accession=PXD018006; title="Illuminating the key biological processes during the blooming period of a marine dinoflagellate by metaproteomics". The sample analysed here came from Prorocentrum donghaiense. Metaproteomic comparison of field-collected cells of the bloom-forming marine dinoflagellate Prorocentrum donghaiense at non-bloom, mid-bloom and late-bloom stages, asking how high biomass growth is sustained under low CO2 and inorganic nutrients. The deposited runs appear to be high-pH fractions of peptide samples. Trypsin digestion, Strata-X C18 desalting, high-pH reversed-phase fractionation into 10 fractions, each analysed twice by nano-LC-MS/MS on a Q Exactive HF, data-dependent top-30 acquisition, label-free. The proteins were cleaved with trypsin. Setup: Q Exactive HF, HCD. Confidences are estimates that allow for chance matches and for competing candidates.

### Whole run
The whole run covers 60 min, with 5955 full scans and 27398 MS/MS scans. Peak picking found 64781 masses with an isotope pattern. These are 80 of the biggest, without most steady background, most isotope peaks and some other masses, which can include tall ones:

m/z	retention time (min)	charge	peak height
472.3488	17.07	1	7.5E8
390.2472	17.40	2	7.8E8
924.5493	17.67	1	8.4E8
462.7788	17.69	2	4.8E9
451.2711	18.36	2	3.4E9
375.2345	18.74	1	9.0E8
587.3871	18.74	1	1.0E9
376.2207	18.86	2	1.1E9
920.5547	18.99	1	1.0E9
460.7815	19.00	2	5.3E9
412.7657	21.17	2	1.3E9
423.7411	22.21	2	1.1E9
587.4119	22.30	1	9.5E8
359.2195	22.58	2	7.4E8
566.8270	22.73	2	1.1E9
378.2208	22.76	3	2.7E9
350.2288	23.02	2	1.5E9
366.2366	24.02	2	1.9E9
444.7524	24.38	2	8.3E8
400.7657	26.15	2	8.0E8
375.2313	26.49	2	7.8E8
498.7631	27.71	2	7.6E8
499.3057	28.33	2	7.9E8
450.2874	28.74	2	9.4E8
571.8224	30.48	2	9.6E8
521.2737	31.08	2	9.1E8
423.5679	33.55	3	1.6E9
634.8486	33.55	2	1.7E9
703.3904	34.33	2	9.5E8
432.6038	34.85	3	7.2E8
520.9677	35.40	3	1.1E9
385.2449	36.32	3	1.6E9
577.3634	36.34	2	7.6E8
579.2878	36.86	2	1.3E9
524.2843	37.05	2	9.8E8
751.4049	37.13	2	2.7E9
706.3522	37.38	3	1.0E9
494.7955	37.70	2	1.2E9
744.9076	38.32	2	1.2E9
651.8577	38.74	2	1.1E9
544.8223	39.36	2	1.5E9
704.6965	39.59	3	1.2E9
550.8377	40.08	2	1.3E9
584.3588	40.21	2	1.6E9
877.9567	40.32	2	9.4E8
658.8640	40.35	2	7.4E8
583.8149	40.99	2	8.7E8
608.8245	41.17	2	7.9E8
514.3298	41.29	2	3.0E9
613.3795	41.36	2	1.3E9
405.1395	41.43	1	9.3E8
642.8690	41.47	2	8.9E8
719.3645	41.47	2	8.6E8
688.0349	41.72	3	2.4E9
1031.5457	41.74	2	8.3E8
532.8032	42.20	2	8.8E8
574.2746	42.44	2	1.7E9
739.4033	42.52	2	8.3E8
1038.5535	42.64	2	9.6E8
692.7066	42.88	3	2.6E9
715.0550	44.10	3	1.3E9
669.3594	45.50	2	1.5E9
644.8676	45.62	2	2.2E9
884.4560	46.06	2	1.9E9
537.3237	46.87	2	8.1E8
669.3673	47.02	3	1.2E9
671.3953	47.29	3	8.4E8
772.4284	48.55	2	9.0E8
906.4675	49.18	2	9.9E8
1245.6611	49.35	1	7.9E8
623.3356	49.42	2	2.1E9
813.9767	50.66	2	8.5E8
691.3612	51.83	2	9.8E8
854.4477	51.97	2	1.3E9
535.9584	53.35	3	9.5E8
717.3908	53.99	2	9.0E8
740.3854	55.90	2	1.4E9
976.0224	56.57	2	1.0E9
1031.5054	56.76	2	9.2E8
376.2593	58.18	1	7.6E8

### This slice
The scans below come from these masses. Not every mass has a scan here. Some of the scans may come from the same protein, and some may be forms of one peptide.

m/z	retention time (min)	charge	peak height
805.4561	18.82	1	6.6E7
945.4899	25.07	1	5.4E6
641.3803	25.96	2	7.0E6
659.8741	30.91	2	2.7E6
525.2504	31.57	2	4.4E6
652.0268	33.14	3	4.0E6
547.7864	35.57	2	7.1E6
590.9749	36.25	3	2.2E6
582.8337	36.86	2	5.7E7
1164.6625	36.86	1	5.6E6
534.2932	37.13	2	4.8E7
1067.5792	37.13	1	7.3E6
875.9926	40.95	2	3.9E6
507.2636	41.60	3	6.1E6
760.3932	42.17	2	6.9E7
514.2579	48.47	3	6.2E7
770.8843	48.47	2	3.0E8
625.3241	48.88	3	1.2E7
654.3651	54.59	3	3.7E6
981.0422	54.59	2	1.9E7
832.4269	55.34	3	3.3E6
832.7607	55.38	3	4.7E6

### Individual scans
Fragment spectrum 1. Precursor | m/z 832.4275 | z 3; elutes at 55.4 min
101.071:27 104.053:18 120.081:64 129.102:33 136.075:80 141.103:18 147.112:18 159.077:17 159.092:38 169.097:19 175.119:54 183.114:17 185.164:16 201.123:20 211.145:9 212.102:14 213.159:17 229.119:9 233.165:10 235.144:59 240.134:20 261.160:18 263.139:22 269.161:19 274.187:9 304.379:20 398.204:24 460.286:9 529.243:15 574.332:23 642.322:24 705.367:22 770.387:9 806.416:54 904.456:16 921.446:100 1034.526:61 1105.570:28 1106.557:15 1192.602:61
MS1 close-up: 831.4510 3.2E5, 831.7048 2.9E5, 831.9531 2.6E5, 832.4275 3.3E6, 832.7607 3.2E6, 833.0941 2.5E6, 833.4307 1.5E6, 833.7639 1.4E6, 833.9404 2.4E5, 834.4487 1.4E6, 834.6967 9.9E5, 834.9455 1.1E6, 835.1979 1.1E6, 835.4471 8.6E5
Interpretation: VYPK[+43.0058]EMIQTGISAIDTMNSVVR - 0.70; else [+43.0058]-VYPKEMIQTGISAIDTMNSVVR - 0.15; else none of these - 0.15
Same sequence; the site is what is uncertain.
Protein: Vacuolar proton pump subunit B (PCOR1329_LOCUS85538, A0ABN9YG72, Prorocentrum cordatum)
Peaks accounted for (top candidate): 921.45 [y8], 136.08 [immonium Y], 1034.53 [y9], 1192.60 [y11], 235.14 [a2], 806.42 [y7], 175.12 [y1], 1105.57 [y10], 101.07 [immonium Q], 642.32 [b5-H2O], 398.20 [internal PK[+43.0058]E], 574.33 [y5], 263.14 [b2], 705.37 [y6], 201.12 [internal IS], 269.16 [internal PK[+43.0058]], 104.05 [immonium M], 159.08 [internal TG], 183.11 [internal IS-H2O], 904.46 [b7], 529.24 [internal PK[+43.0058]EM], 229.12 [internal ID], 770.39 [internal PK[+43.0058]EMIQ], 274.19 [y2], 460.29 [y4]

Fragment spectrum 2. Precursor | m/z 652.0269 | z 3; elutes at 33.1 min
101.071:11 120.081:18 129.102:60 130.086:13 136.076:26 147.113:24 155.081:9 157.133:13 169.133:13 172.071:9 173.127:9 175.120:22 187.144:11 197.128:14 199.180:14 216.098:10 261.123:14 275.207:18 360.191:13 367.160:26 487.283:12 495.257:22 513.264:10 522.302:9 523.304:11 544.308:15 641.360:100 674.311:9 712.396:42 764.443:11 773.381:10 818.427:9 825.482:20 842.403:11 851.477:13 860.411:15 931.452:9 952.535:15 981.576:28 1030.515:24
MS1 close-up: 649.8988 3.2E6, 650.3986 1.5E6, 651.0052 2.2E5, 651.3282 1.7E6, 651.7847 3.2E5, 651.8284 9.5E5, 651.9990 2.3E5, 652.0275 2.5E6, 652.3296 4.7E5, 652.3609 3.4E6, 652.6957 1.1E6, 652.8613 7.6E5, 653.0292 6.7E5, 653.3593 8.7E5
Interpretation: VPYVEGQSIGVIAPGPDKK - 0.98
Protein: ferredoxin--NADP(+) reductase (PCOR1329_LOCUS22335, A0ABN9RNN4, Prorocentrum cordatum)
Peaks accounted for: 641.36 [y6], 129.10 [y1-H2O], 712.40 [y7], 981.58 [y10], 136.08 [immonium Y], 367.16 [internal PGPD], 147.11 [y1], 1030.52 [b10], 495.26 [internal PGPDK], 825.48 [y8], 275.21 [y2], 860.41 [b8], 544.31 [y5], 261.12 [internal PY], 197.13 [b2], 130.09 [y1-NH3], 360.19 [b3], 169.13 [a2], 487.28 [y4], 842.40 [b8-H2O], 101.07 [immonium Q], 773.38 [b7], 216.10 [internal QS], 674.31 [internal PYVEGQ], 155.08 [internal PG]

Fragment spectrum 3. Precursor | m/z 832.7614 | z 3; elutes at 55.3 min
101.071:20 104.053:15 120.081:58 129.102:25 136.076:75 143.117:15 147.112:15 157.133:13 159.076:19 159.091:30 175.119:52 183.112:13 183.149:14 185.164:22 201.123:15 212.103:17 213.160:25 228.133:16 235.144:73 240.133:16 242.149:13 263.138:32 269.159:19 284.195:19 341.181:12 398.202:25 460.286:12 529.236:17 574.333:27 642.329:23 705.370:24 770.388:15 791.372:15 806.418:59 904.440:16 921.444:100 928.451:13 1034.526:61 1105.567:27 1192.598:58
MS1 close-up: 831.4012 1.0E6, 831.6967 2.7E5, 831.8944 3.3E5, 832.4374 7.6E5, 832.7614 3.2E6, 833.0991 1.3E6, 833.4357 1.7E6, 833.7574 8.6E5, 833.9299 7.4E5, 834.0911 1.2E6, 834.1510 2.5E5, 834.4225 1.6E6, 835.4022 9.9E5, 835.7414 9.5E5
Interpretation: VYPK[+14.0157]E[+14.0157]M[+15.9949]IQTGISAIDTMNSVVR - 0.35; else none of these - 0.65
Protein: Vacuolar proton pump subunit B (PCOR1329_LOCUS85538, A0ABN9YG72, Prorocentrum cordatum), if the peptide is right
Peaks accounted for: 921.44 [y8], 136.08 [immonium Y], 235.14 [a2], 1034.53 [y9], 806.42 [y7], 1192.60 [y11], 175.12 [y1], 263.14 [b2], 1105.57 [y10], 574.33 [y5], 705.37 [y6], 101.07 [immonium Q], 159.08 [internal TG], 104.05 [immonium M], 201.12 [internal IS], 242.15 [internal IQ], 183.11 [internal IS-H2O], 460.29 [y4]

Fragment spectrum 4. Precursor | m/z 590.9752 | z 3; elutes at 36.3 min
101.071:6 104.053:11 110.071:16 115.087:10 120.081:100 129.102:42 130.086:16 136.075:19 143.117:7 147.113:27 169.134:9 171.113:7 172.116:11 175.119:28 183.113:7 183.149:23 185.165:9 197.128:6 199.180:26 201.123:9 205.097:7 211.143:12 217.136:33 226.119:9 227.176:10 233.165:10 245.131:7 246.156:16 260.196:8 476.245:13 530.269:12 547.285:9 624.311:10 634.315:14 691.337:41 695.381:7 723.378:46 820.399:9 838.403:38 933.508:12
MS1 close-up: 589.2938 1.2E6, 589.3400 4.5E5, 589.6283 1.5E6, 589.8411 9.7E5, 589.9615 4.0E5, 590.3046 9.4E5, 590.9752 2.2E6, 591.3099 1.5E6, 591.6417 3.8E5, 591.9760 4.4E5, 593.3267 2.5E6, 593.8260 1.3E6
Interpretation: AGSTHLGVPIFGSATEAR - 0.99
Protein: CoA-binding domain-containing protein (PCOR1329_LOCUS10561, A0ABN9QFB8, Prorocentrum cordatum)
Peaks accounted for: 120.08 [immonium F], 723.38 [b8], 691.34 [y7], 838.40 [y8], 175.12 [y1], 183.15 [internal PI-CO], 110.07 [immonium H], 246.16 [y2], 634.32 [y6], 476.25 [y4], 933.51 [b10], 211.14 [internal PI], 624.31 [b7], 547.29 [y5], 169.13 [internal VP-CO], 820.40 [y8-H2O], 695.38 [a8], 205.10 [internal FG], 143.12 [internal LG-CO], 171.11 [internal LG], 101.07 [a2], 197.13 [internal VP]

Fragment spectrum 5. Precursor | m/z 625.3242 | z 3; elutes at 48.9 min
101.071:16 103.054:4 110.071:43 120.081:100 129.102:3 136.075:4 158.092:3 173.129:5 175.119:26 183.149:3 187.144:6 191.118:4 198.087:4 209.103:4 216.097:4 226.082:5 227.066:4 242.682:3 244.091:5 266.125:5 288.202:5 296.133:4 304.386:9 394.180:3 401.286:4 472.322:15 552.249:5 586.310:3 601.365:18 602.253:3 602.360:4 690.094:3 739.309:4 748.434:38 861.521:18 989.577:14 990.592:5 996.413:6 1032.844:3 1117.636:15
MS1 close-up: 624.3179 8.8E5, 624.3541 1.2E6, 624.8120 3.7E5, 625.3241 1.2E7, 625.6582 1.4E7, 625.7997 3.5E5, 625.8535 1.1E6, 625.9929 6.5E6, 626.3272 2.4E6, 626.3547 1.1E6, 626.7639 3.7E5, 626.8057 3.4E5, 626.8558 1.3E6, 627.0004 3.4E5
Interpretation: QDAFSAHQQLFEALLR - 0.99
Protein: SAM domain-containing protein (PCOR1329_LOCUS74905, A0ABN9XA98, Prorocentrum cordatum)
Peaks accounted for: 120.08 [immonium F], 110.07 [immonium H], 748.43 [y6], 175.12 [y1], 861.52 [y7], 601.37 [y5], 101.07 [a1], 472.32 [y4], 1117.64 [y9], 989.58 [y8], 996.41 [b9-NH3], 244.09 [b2], 226.08 [b2-H2O], 288.20 [y2], 266.13 [internal HQ], 296.13 [internal SAH], 209.10 [internal AH], 739.31 [b7-H2O], 216.10 [a2], 227.07 [b2-NH3], 401.29 [y3], 158.09 [y1-NH3], 602.25 [b6-H2O], 394.18 [internal HQQ]

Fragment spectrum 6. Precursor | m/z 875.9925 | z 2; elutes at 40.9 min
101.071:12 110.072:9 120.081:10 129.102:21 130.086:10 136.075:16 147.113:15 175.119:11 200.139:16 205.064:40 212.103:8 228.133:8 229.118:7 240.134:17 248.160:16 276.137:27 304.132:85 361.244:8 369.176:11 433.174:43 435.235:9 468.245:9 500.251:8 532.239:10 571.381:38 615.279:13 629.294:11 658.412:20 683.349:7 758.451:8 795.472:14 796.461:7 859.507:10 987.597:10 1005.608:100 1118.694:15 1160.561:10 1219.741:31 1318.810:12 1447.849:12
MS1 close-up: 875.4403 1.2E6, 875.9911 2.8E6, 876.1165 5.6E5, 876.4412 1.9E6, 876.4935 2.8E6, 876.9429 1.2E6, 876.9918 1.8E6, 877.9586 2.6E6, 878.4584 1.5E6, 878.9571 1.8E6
Interpretation: M[+15.9949]GVEVTIPIHSPLLTK - 0.99
Protein: 50S ribosomal protein L19, chloroplastic (PCOR1329_LOCUS23099, A0ABN9RSR1, Prorocentrum cordatum)
Peaks accounted for: 1005.61 [y9], 304.13 [b3], 433.17 [b4], 205.06 [b2], 571.38 [y5], 1219.74 [y11], 276.14 [a3], 129.10 [y1-H2O], 658.41 [y6], 240.13 [b3-CH4SO], 248.16 [y2], 1118.69 [y10], 147.11 [y1], 795.47 [y7], 615.28 [b6-H2O], 1447.85 [y13], 1318.81 [y12], 369.18 [b4-CH4SO], 532.24 [b5], 987.60 [y9-H2O], 130.09 [y1-NH3], 468.25 [b5-CH4SO], 435.24 [internal PIHS], 110.07 [immonium H], 361.24 [y3], 229.12 [internal VE]

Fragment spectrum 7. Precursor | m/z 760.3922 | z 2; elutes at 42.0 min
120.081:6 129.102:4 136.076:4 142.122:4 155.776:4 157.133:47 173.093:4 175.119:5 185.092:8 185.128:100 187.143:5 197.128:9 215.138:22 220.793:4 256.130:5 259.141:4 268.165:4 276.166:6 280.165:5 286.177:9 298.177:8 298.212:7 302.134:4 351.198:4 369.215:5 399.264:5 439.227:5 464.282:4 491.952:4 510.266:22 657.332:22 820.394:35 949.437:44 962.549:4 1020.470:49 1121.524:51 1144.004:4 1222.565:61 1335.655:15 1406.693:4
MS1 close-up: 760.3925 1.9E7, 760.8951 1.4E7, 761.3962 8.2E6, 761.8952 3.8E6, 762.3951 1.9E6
Interpretation: LALTTAEYFAYTR - 0.99
Protein: Vacuolar proton pump subunit B (PCOR1329_LOCUS85538, A0ABN9YG72, Prorocentrum cordatum)
Peaks accounted for: 185.13 [b2], 1222.57 [y10], 1121.52 [y9], 1020.47 [y8], 157.13 [a2], 949.44 [y7], 820.39 [y6], 657.33 [y5], 510.27 [y4], 215.14 [internal LT], 1335.66 [y11], 197.13 [internal LT-H2O], 286.18 [internal ALT], 298.21 [b3], 276.17 [y2], 120.08 [immonium F], 439.23 [y3], 187.14 [internal LT-CO], 175.12 [y1], 399.26 [b4], 136.08 [immonium Y], 1406.69 [y12], 302.13 [internal TAE], 259.14 [y2-NH3], 268.17 [internal ALT-H2O], 173.09 [internal TA]

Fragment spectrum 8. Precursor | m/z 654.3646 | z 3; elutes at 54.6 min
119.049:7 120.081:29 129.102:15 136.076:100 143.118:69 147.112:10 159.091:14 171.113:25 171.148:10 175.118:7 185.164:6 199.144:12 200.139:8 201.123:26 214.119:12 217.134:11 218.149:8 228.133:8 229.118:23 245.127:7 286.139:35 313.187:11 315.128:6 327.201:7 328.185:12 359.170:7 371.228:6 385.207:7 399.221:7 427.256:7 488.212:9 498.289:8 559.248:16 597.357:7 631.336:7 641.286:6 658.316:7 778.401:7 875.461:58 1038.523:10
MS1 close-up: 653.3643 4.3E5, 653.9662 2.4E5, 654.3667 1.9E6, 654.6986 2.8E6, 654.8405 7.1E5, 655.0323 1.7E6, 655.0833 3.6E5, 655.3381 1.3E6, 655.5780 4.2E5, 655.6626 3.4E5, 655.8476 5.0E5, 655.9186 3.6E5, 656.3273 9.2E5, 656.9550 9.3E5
Interpretation: GIDLVVVNLYPFNEAVAK - 0.99
Protein: MGS-like domain-containing protein (PCOR1329_LOCUS47688, A0ABN9UFV4, Prorocentrum cordatum)
Peaks accounted for: 136.08 [immonium Y], 143.12 [a2], 875.46 [y8], 286.14 [b3], 120.08 [immonium F], 201.12 [y2-NH3], 171.11 [b2], 229.12 [internal ID], 559.25 [internal PFNEA], 129.10 [y1-H2O], 214.12 [internal VN], 328.19 [internal DLV], 199.14 [internal VV], 217.13 [internal PF-CO], 313.19 [internal VVN], 1038.52 [y9], 147.11 [y1], 171.15 [internal VV-CO], 488.21 [internal PFNE], 498.29 [b5], 228.13 [internal NL], 218.15 [y2], 200.14 [y2-H2O], 631.34 [y6], 359.17 [internal PFN], 427.26 [internal DLVV], 658.32 [internal PFNEAV], 778.40 [y7], 245.13 [internal PF], 327.20 [internal VNL], 597.36 [b6], 399.22 [b4], 315.13 [internal NEA], 371.23 [y4-NH3]

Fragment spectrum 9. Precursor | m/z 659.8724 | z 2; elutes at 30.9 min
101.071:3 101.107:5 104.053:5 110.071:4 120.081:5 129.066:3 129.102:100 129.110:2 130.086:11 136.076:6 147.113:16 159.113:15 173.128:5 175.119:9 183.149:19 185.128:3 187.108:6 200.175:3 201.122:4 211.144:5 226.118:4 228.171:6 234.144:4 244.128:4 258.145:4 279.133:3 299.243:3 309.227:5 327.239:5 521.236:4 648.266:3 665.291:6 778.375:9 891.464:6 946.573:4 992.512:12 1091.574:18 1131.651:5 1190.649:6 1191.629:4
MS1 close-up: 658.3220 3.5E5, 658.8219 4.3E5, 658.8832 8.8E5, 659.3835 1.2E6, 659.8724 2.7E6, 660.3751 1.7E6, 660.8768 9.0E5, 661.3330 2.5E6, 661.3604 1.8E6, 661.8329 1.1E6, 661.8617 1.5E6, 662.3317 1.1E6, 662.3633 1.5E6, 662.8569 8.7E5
Interpretation: KVVTLLQNM[+15.9949]Q[+0.9840]K - 0.55; else KVVTLLQN[+0.9840]M[+15.9949]QK - 0.30; else KVVTLLQ[+0.9840]NM[+15.9949]QK - 0.15
Same sequence; the site is what is uncertain.
Protein: Uncharacterized protein (PCOR1329_LOCUS17009, A0ABN9R288, Prorocentrum cordatum)
Peaks accounted for (top candidate): 129.10 [y1-H2O], 1091.57 [y9], 147.11 [y1], 992.51 [y8], 130.09 [y1-NH3], 778.38 [y6], 228.17 [b2], 891.46 [y7], 1190.65 [y10], 665.29 [y5], 104.05 [immonium M], 327.24 [b3], 101.11 [a1], 309.23 [b3-H2O], 211.14 [b2-NH3], 258.15 [y2-H2O], 648.27 [y5-NH3], 200.18 [a2], 101.07 [immonium Q], 299.24 [a3]

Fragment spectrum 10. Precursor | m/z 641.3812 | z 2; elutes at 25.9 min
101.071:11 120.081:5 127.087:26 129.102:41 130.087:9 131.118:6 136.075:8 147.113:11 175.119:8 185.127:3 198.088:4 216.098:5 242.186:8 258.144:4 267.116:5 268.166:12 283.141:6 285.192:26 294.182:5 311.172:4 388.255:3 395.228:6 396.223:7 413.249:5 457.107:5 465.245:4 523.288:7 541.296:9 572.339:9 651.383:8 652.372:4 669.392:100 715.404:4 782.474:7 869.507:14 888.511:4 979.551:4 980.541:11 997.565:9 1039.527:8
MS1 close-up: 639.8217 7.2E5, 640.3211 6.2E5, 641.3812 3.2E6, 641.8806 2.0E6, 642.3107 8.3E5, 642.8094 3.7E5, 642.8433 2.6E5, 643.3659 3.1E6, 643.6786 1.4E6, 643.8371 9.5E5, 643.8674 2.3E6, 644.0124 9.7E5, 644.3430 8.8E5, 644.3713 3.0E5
Interpretation: LK[+43.0058]QSLPPSLQK - 0.65; else [+43.0058]-LKQSLPPSLQK - 0.25
Same sequence; the site is what is uncertain.
Protein: 60S ribosomal protein L38 (PMIC02512_LOCUS3965, A0A7S2TF01, Prorocentrum micans)
Peaks accounted for (top candidate): 669.39 [y6], 129.10 [y1-H2O], 285.19 [b2], 869.51 [y8], 268.17 [b2-NH3], 980.54 [y9-NH3], 147.11 [y1], 101.07 [immonium Q], 572.34 [y5], 130.09 [y1-NH3], 997.57 [y9], 651.38 [y6-H2O], 523.29 [internal PPSLQ], 782.47 [y7], 396.22 [b3-NH3], 395.23 [internal SLPP], 413.25 [b3], 216.10 [internal QS], 979.55 [y9-H2O], 198.09 [internal QS-H2O], 258.14 [y2-NH3], 388.26 [y3]

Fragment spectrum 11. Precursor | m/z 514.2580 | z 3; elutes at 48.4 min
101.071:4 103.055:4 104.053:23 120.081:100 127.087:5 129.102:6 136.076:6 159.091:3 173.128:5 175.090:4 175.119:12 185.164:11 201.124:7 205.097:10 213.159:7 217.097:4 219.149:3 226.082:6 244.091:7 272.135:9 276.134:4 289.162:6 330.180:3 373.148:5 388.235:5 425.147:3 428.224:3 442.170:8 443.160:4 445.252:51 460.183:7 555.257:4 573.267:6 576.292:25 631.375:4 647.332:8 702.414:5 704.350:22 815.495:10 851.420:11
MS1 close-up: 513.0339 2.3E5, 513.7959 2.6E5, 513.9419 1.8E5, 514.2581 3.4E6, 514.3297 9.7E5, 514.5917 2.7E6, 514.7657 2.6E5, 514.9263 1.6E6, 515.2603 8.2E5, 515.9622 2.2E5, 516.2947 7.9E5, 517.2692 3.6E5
Interpretation: ENFSIVFGAMGVNR - 0.99
Protein: Vacuolar proton pump subunit B (PCOR1329_LOCUS85538, A0ABN9YG72, Prorocentrum cordatum)
Peaks accounted for: 120.08 [immonium F], 445.25 [y4], 576.29 [y5], 104.05 [immonium M], 704.35 [y7], 175.12 [y1], 851.42 [y8], 185.16 [internal IV-CO], 205.10 [internal FG], 272.14 [y2-NH3], 647.33 [y6], 201.12 [internal SI], 213.16 [internal IV], 244.09 [b2], 460.18 [b4-H2O], 289.16 [y2], 573.27 [b5-H2O], 226.08 [b2-H2O], 373.15 [b3-H2O], 388.24 [y3], 173.13 [internal SI-CO], 276.13 [internal FGA], 428.22 [y4-NH3]

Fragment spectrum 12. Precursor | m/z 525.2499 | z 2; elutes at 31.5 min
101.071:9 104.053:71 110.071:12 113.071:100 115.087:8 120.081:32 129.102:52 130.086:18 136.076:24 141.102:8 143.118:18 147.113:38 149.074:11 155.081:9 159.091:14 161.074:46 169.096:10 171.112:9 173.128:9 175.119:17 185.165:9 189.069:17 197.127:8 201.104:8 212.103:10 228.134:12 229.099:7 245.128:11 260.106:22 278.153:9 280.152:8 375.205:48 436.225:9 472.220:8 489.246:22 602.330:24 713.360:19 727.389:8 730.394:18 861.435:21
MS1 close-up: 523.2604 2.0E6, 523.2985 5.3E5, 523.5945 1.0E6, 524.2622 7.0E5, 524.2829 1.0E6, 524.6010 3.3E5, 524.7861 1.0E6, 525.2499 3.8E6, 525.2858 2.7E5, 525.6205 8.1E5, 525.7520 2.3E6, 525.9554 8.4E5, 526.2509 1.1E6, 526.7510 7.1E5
Interpretation: GMMQINPMK - 0.99
Protein: Uncharacterized protein (PCOR1329_LOCUS36175, A0ABN9T702, Prorocentrum cordatum)
Peaks accounted for: 104.05 [immonium M], 129.10 [y1-H2O], 375.21 [y3], 161.07 [a2], 147.11 [y1], 602.33 [y5], 489.25 [y4], 260.11 [internal MQ], 861.44 [y7], 713.36 [y6-NH3], 130.09 [y1-NH3], 730.39 [y6], 189.07 [b2], 228.13 [internal IN], 245.13 [y4++], 212.10 [internal NP], 101.07 [immonium Q], 278.15 [y2], 472.22 [y4-NH3], 201.10 [internal PM-CO], 229.10 [internal PM]

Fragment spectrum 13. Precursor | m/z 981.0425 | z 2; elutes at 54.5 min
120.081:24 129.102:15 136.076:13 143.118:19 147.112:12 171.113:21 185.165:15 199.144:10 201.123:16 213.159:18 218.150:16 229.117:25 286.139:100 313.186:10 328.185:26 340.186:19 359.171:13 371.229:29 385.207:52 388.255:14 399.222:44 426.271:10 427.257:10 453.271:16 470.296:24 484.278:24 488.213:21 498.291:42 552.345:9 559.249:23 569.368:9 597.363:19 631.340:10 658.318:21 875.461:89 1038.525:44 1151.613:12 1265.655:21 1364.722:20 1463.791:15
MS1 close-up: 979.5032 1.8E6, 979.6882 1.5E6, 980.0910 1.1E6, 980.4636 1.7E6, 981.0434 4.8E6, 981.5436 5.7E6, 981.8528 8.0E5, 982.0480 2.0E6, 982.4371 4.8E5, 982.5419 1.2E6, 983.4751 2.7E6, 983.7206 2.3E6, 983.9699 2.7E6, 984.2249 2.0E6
Same neutral mass as scan 8, in a different charge state and at about the same time. Shared peaks include that scan's b4, b5, b6, y1, y2, y6, y8 and y9.
Interpretation: GIDLVVVNLYPFNEAVAK - 0.99
Protein: MGS-like domain-containing protein (PCOR1329_LOCUS47688, A0ABN9UFV4, Prorocentrum cordatum)
Peaks accounted for: 286.14 [b3], 875.46 [y8], 399.22 [b4], 1038.53 [y9], 498.29 [b5], 371.23 [y4-NH3], 328.19 [internal DLV], 229.12 [internal ID], 470.30 [a5], 120.08 [immonium F], 559.25 [internal PFNEA], 171.11 [b2], 658.32 [internal PFNEAV], 488.21 [internal PFNE], 1265.66 [y11], 1364.72 [y12], 143.12 [a2], 597.36 [b6], 213.16 [internal LV], 218.15 [y2], 201.12 [y2-NH3], 1463.79 [y13], 129.10 [y1-H2O], 185.17 [internal LV-CO], 388.26 [y4], 136.08 [immonium Y], 359.17 [internal PFN], 147.11 [y1], 1151.61 [y10], 631.34 [y6], 426.27 [internal VVNL], 199.14 [internal VV], 427.26 [internal DLVV], 313.19 [internal VVN], 569.37 [a6]

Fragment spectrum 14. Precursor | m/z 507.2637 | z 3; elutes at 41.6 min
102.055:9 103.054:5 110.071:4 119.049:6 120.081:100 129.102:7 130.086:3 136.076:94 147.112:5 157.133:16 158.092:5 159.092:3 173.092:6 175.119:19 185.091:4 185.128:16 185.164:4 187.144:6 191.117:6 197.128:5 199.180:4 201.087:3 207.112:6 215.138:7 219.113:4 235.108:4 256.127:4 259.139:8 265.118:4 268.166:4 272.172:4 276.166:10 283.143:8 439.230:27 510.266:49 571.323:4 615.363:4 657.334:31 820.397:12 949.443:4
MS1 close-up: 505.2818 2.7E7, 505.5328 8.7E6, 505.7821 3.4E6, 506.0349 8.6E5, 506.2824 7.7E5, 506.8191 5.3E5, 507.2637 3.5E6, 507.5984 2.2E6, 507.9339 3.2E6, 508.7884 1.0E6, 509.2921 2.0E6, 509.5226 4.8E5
The same neutral mass as scan 7, in a different charge state and at about the same time. Recurring here: scan 7's b2, y1, y2, y3, y4, y5, y6 and y7.
Interpretation: LALTTAEYFAYTR - 0.99
Protein: Vacuolar proton pump subunit B (PCOR1329_LOCUS85538, A0ABN9YG72, Prorocentrum cordatum)
Peaks accounted for: 120.08 [immonium F], 136.08 [immonium Y], 510.27 [y4], 657.33 [y5], 439.23 [y3], 175.12 [y1], 157.13 [a2], 185.13 [b2], 820.40 [y6], 276.17 [y2], 102.06 [immonium E], 259.14 [y2-NH3], 215.14 [internal LT], 187.14 [internal LT-CO], 191.12 [internal FA-CO], 207.11 [internal AY-CO], 173.09 [internal TA], 158.09 [y1-NH3], 197.13 [internal LT-H2O], 235.11 [internal AY], 265.12 [internal YT], 219.11 [internal FA], 949.44 [y7], 201.09 [internal AE]

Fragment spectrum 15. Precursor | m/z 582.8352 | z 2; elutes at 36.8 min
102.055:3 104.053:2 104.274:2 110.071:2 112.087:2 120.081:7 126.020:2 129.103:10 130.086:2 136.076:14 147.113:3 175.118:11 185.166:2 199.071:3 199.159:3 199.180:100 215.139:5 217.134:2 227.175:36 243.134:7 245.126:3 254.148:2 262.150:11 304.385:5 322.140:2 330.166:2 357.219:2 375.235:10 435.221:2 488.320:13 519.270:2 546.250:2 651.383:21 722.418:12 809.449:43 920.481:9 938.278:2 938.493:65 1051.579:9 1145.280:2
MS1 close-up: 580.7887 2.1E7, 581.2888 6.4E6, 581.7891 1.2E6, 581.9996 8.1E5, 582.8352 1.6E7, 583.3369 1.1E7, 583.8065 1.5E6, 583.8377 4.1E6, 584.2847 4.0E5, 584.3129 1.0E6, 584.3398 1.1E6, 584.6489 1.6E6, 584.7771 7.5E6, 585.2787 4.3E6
Interpretation: LLESAYLISR - 0.99
Protein: Uncharacterized protein (PCOR1329_LOCUS49421, A0ABN9UKS6, Prorocentrum cordatum)
Peaks accounted for: 199.18 [a2], 938.49 [y8], 809.45 [y7], 227.18 [b2], 651.38 [y5], 136.08 [immonium Y], 488.32 [y4], 722.42 [y6], 175.12 [y1], 262.15 [y2], 375.24 [y3], 920.48 [y8-H2O], 1051.58 [y9], 243.13 [internal LE], 215.14 [internal LE-CO], 102.06 [immonium E], 245.13 [y2-NH3], 322.14 [internal SAY], 112.09 [immonium R-NH3], 330.17 [internal LES], 435.22 [internal SAYL], 357.22 [y3-H2O]

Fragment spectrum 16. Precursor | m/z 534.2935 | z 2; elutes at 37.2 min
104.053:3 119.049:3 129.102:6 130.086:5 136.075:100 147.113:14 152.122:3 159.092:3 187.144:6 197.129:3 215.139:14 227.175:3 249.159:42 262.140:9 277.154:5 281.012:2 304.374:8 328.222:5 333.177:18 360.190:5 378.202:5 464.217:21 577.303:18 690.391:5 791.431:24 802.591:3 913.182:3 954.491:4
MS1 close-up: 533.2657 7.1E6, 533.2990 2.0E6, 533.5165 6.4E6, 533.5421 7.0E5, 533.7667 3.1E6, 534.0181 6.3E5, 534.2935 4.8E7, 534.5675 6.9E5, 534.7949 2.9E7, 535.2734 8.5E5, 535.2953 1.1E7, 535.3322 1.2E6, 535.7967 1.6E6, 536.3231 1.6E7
Interpretation: LYTLIMADK - 0.99
Protein: 60S ribosomal protein L38 (PMIC02512_LOCUS3965, A0A7S2TF01, Prorocentrum micans)
Peaks accounted for: 136.08 [immonium Y], 249.16 [a2], 791.43 [y7], 464.22 [y4], 577.30 [y5], 333.18 [y3], 147.11 [y1], 215.14 [internal TL], 262.14 [y2], 129.10 [y1-H2O], 187.14 [internal TL-CO], 360.19 [b3-H2O], 277.15 [b2], 130.09 [y1-NH3], 328.22 [internal TLI], 378.20 [b3], 690.39 [y6], 954.49 [y8], 227.18 [internal LI], 104.05 [immonium M], 197.13 [internal TL-H2O]

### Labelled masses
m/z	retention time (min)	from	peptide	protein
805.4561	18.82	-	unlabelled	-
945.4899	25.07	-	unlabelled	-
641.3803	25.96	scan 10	LK[+43.0058]QSLPPSLQK (site uncertain)	60S ribosomal protein L38 (A0A7S2TF01)
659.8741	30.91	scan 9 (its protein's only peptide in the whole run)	KVVTLLQNM[+15.9949]Q[+0.9840]K (site uncertain)	Uncharacterized protein (A0ABN9R288) (rests on one peptide)
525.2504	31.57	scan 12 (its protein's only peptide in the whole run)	GMMQINPMK	Uncharacterized protein (A0ABN9T702) (rests on one peptide)
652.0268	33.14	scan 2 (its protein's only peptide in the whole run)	VPYVEGQSIGVIAPGPDKK	ferredoxin--NADP(+) reductase (A0ABN9RNN4) (rests on one peptide)
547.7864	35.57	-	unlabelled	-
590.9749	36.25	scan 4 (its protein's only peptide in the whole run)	AGSTHLGVPIFGSATEAR	CoA-binding domain-containing protein (A0ABN9QFB8) (rests on one peptide)
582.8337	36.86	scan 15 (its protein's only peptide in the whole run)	LLESAYLISR	Uncharacterized protein (A0ABN9UKS6) (rests on one peptide)
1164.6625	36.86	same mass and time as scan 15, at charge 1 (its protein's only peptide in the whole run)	LLESAYLISR	Uncharacterized protein (A0ABN9UKS6) (rests on one peptide)
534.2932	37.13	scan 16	LYTLIMADK	60S ribosomal protein L38 (A0A7S2TF01)
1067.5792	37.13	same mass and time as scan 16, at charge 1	LYTLIMADK	60S ribosomal protein L38 (A0A7S2TF01)
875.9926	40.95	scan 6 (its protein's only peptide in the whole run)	M[+15.9949]GVEVTIPIHSPLLTK	50S ribosomal protein L19, chloroplastic (A0ABN9RSR1) (rests on one peptide)
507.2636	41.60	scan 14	LALTTAEYFAYTR	Vacuolar proton pump subunit B (A0ABN9YG72)
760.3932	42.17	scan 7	LALTTAEYFAYTR	Vacuolar proton pump subunit B (A0ABN9YG72)
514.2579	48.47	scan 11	ENFSIVFGAMGVNR	Vacuolar proton pump subunit B (A0ABN9YG72)
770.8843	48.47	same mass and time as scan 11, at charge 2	ENFSIVFGAMGVNR	Vacuolar proton pump subunit B (A0ABN9YG72)
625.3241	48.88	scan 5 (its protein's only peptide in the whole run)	QDAFSAHQQLFEALLR	SAM domain-containing protein (A0ABN9XA98) (rests on one peptide)
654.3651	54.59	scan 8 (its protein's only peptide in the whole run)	GIDLVVVNLYPFNEAVAK	MGS-like domain-containing protein (A0ABN9UFV4) (rests on one peptide)
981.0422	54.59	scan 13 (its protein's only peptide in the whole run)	GIDLVVVNLYPFNEAVAK	MGS-like domain-containing protein (A0ABN9UFV4) (rests on one peptide)
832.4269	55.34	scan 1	VYPK[+43.0058]EMIQTGISAIDTMNSVVR (site uncertain)	Vacuolar proton pump subunit B (A0ABN9YG72)
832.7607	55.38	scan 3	VYPK[+14.0157]E[+14.0157]M[+15.9949]IQTGISAIDTMNSVVR (only a guess)	Vacuolar proton pump subunit B (A0ABN9YG72), if the peptide is right

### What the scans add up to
- Scans 1, 7, 11 and 14: 3 peptides of Vacuolar proton pump subunit B (PCOR1329_LOCUS85538, A0ABN9YG72, Prorocentrum cordatum). These scans cover residues 139-160, 199-212 and 251-263 of its 493 residues. Scan 3 may belong here too.
- Scans 10 and 16: 2 peptides of 60S ribosomal protein L38 (PMIC02512_LOCUS3965, A0A7S2TF01, Prorocentrum micans). These scans cover residues 73-81 and 87-97 of its 100 residues.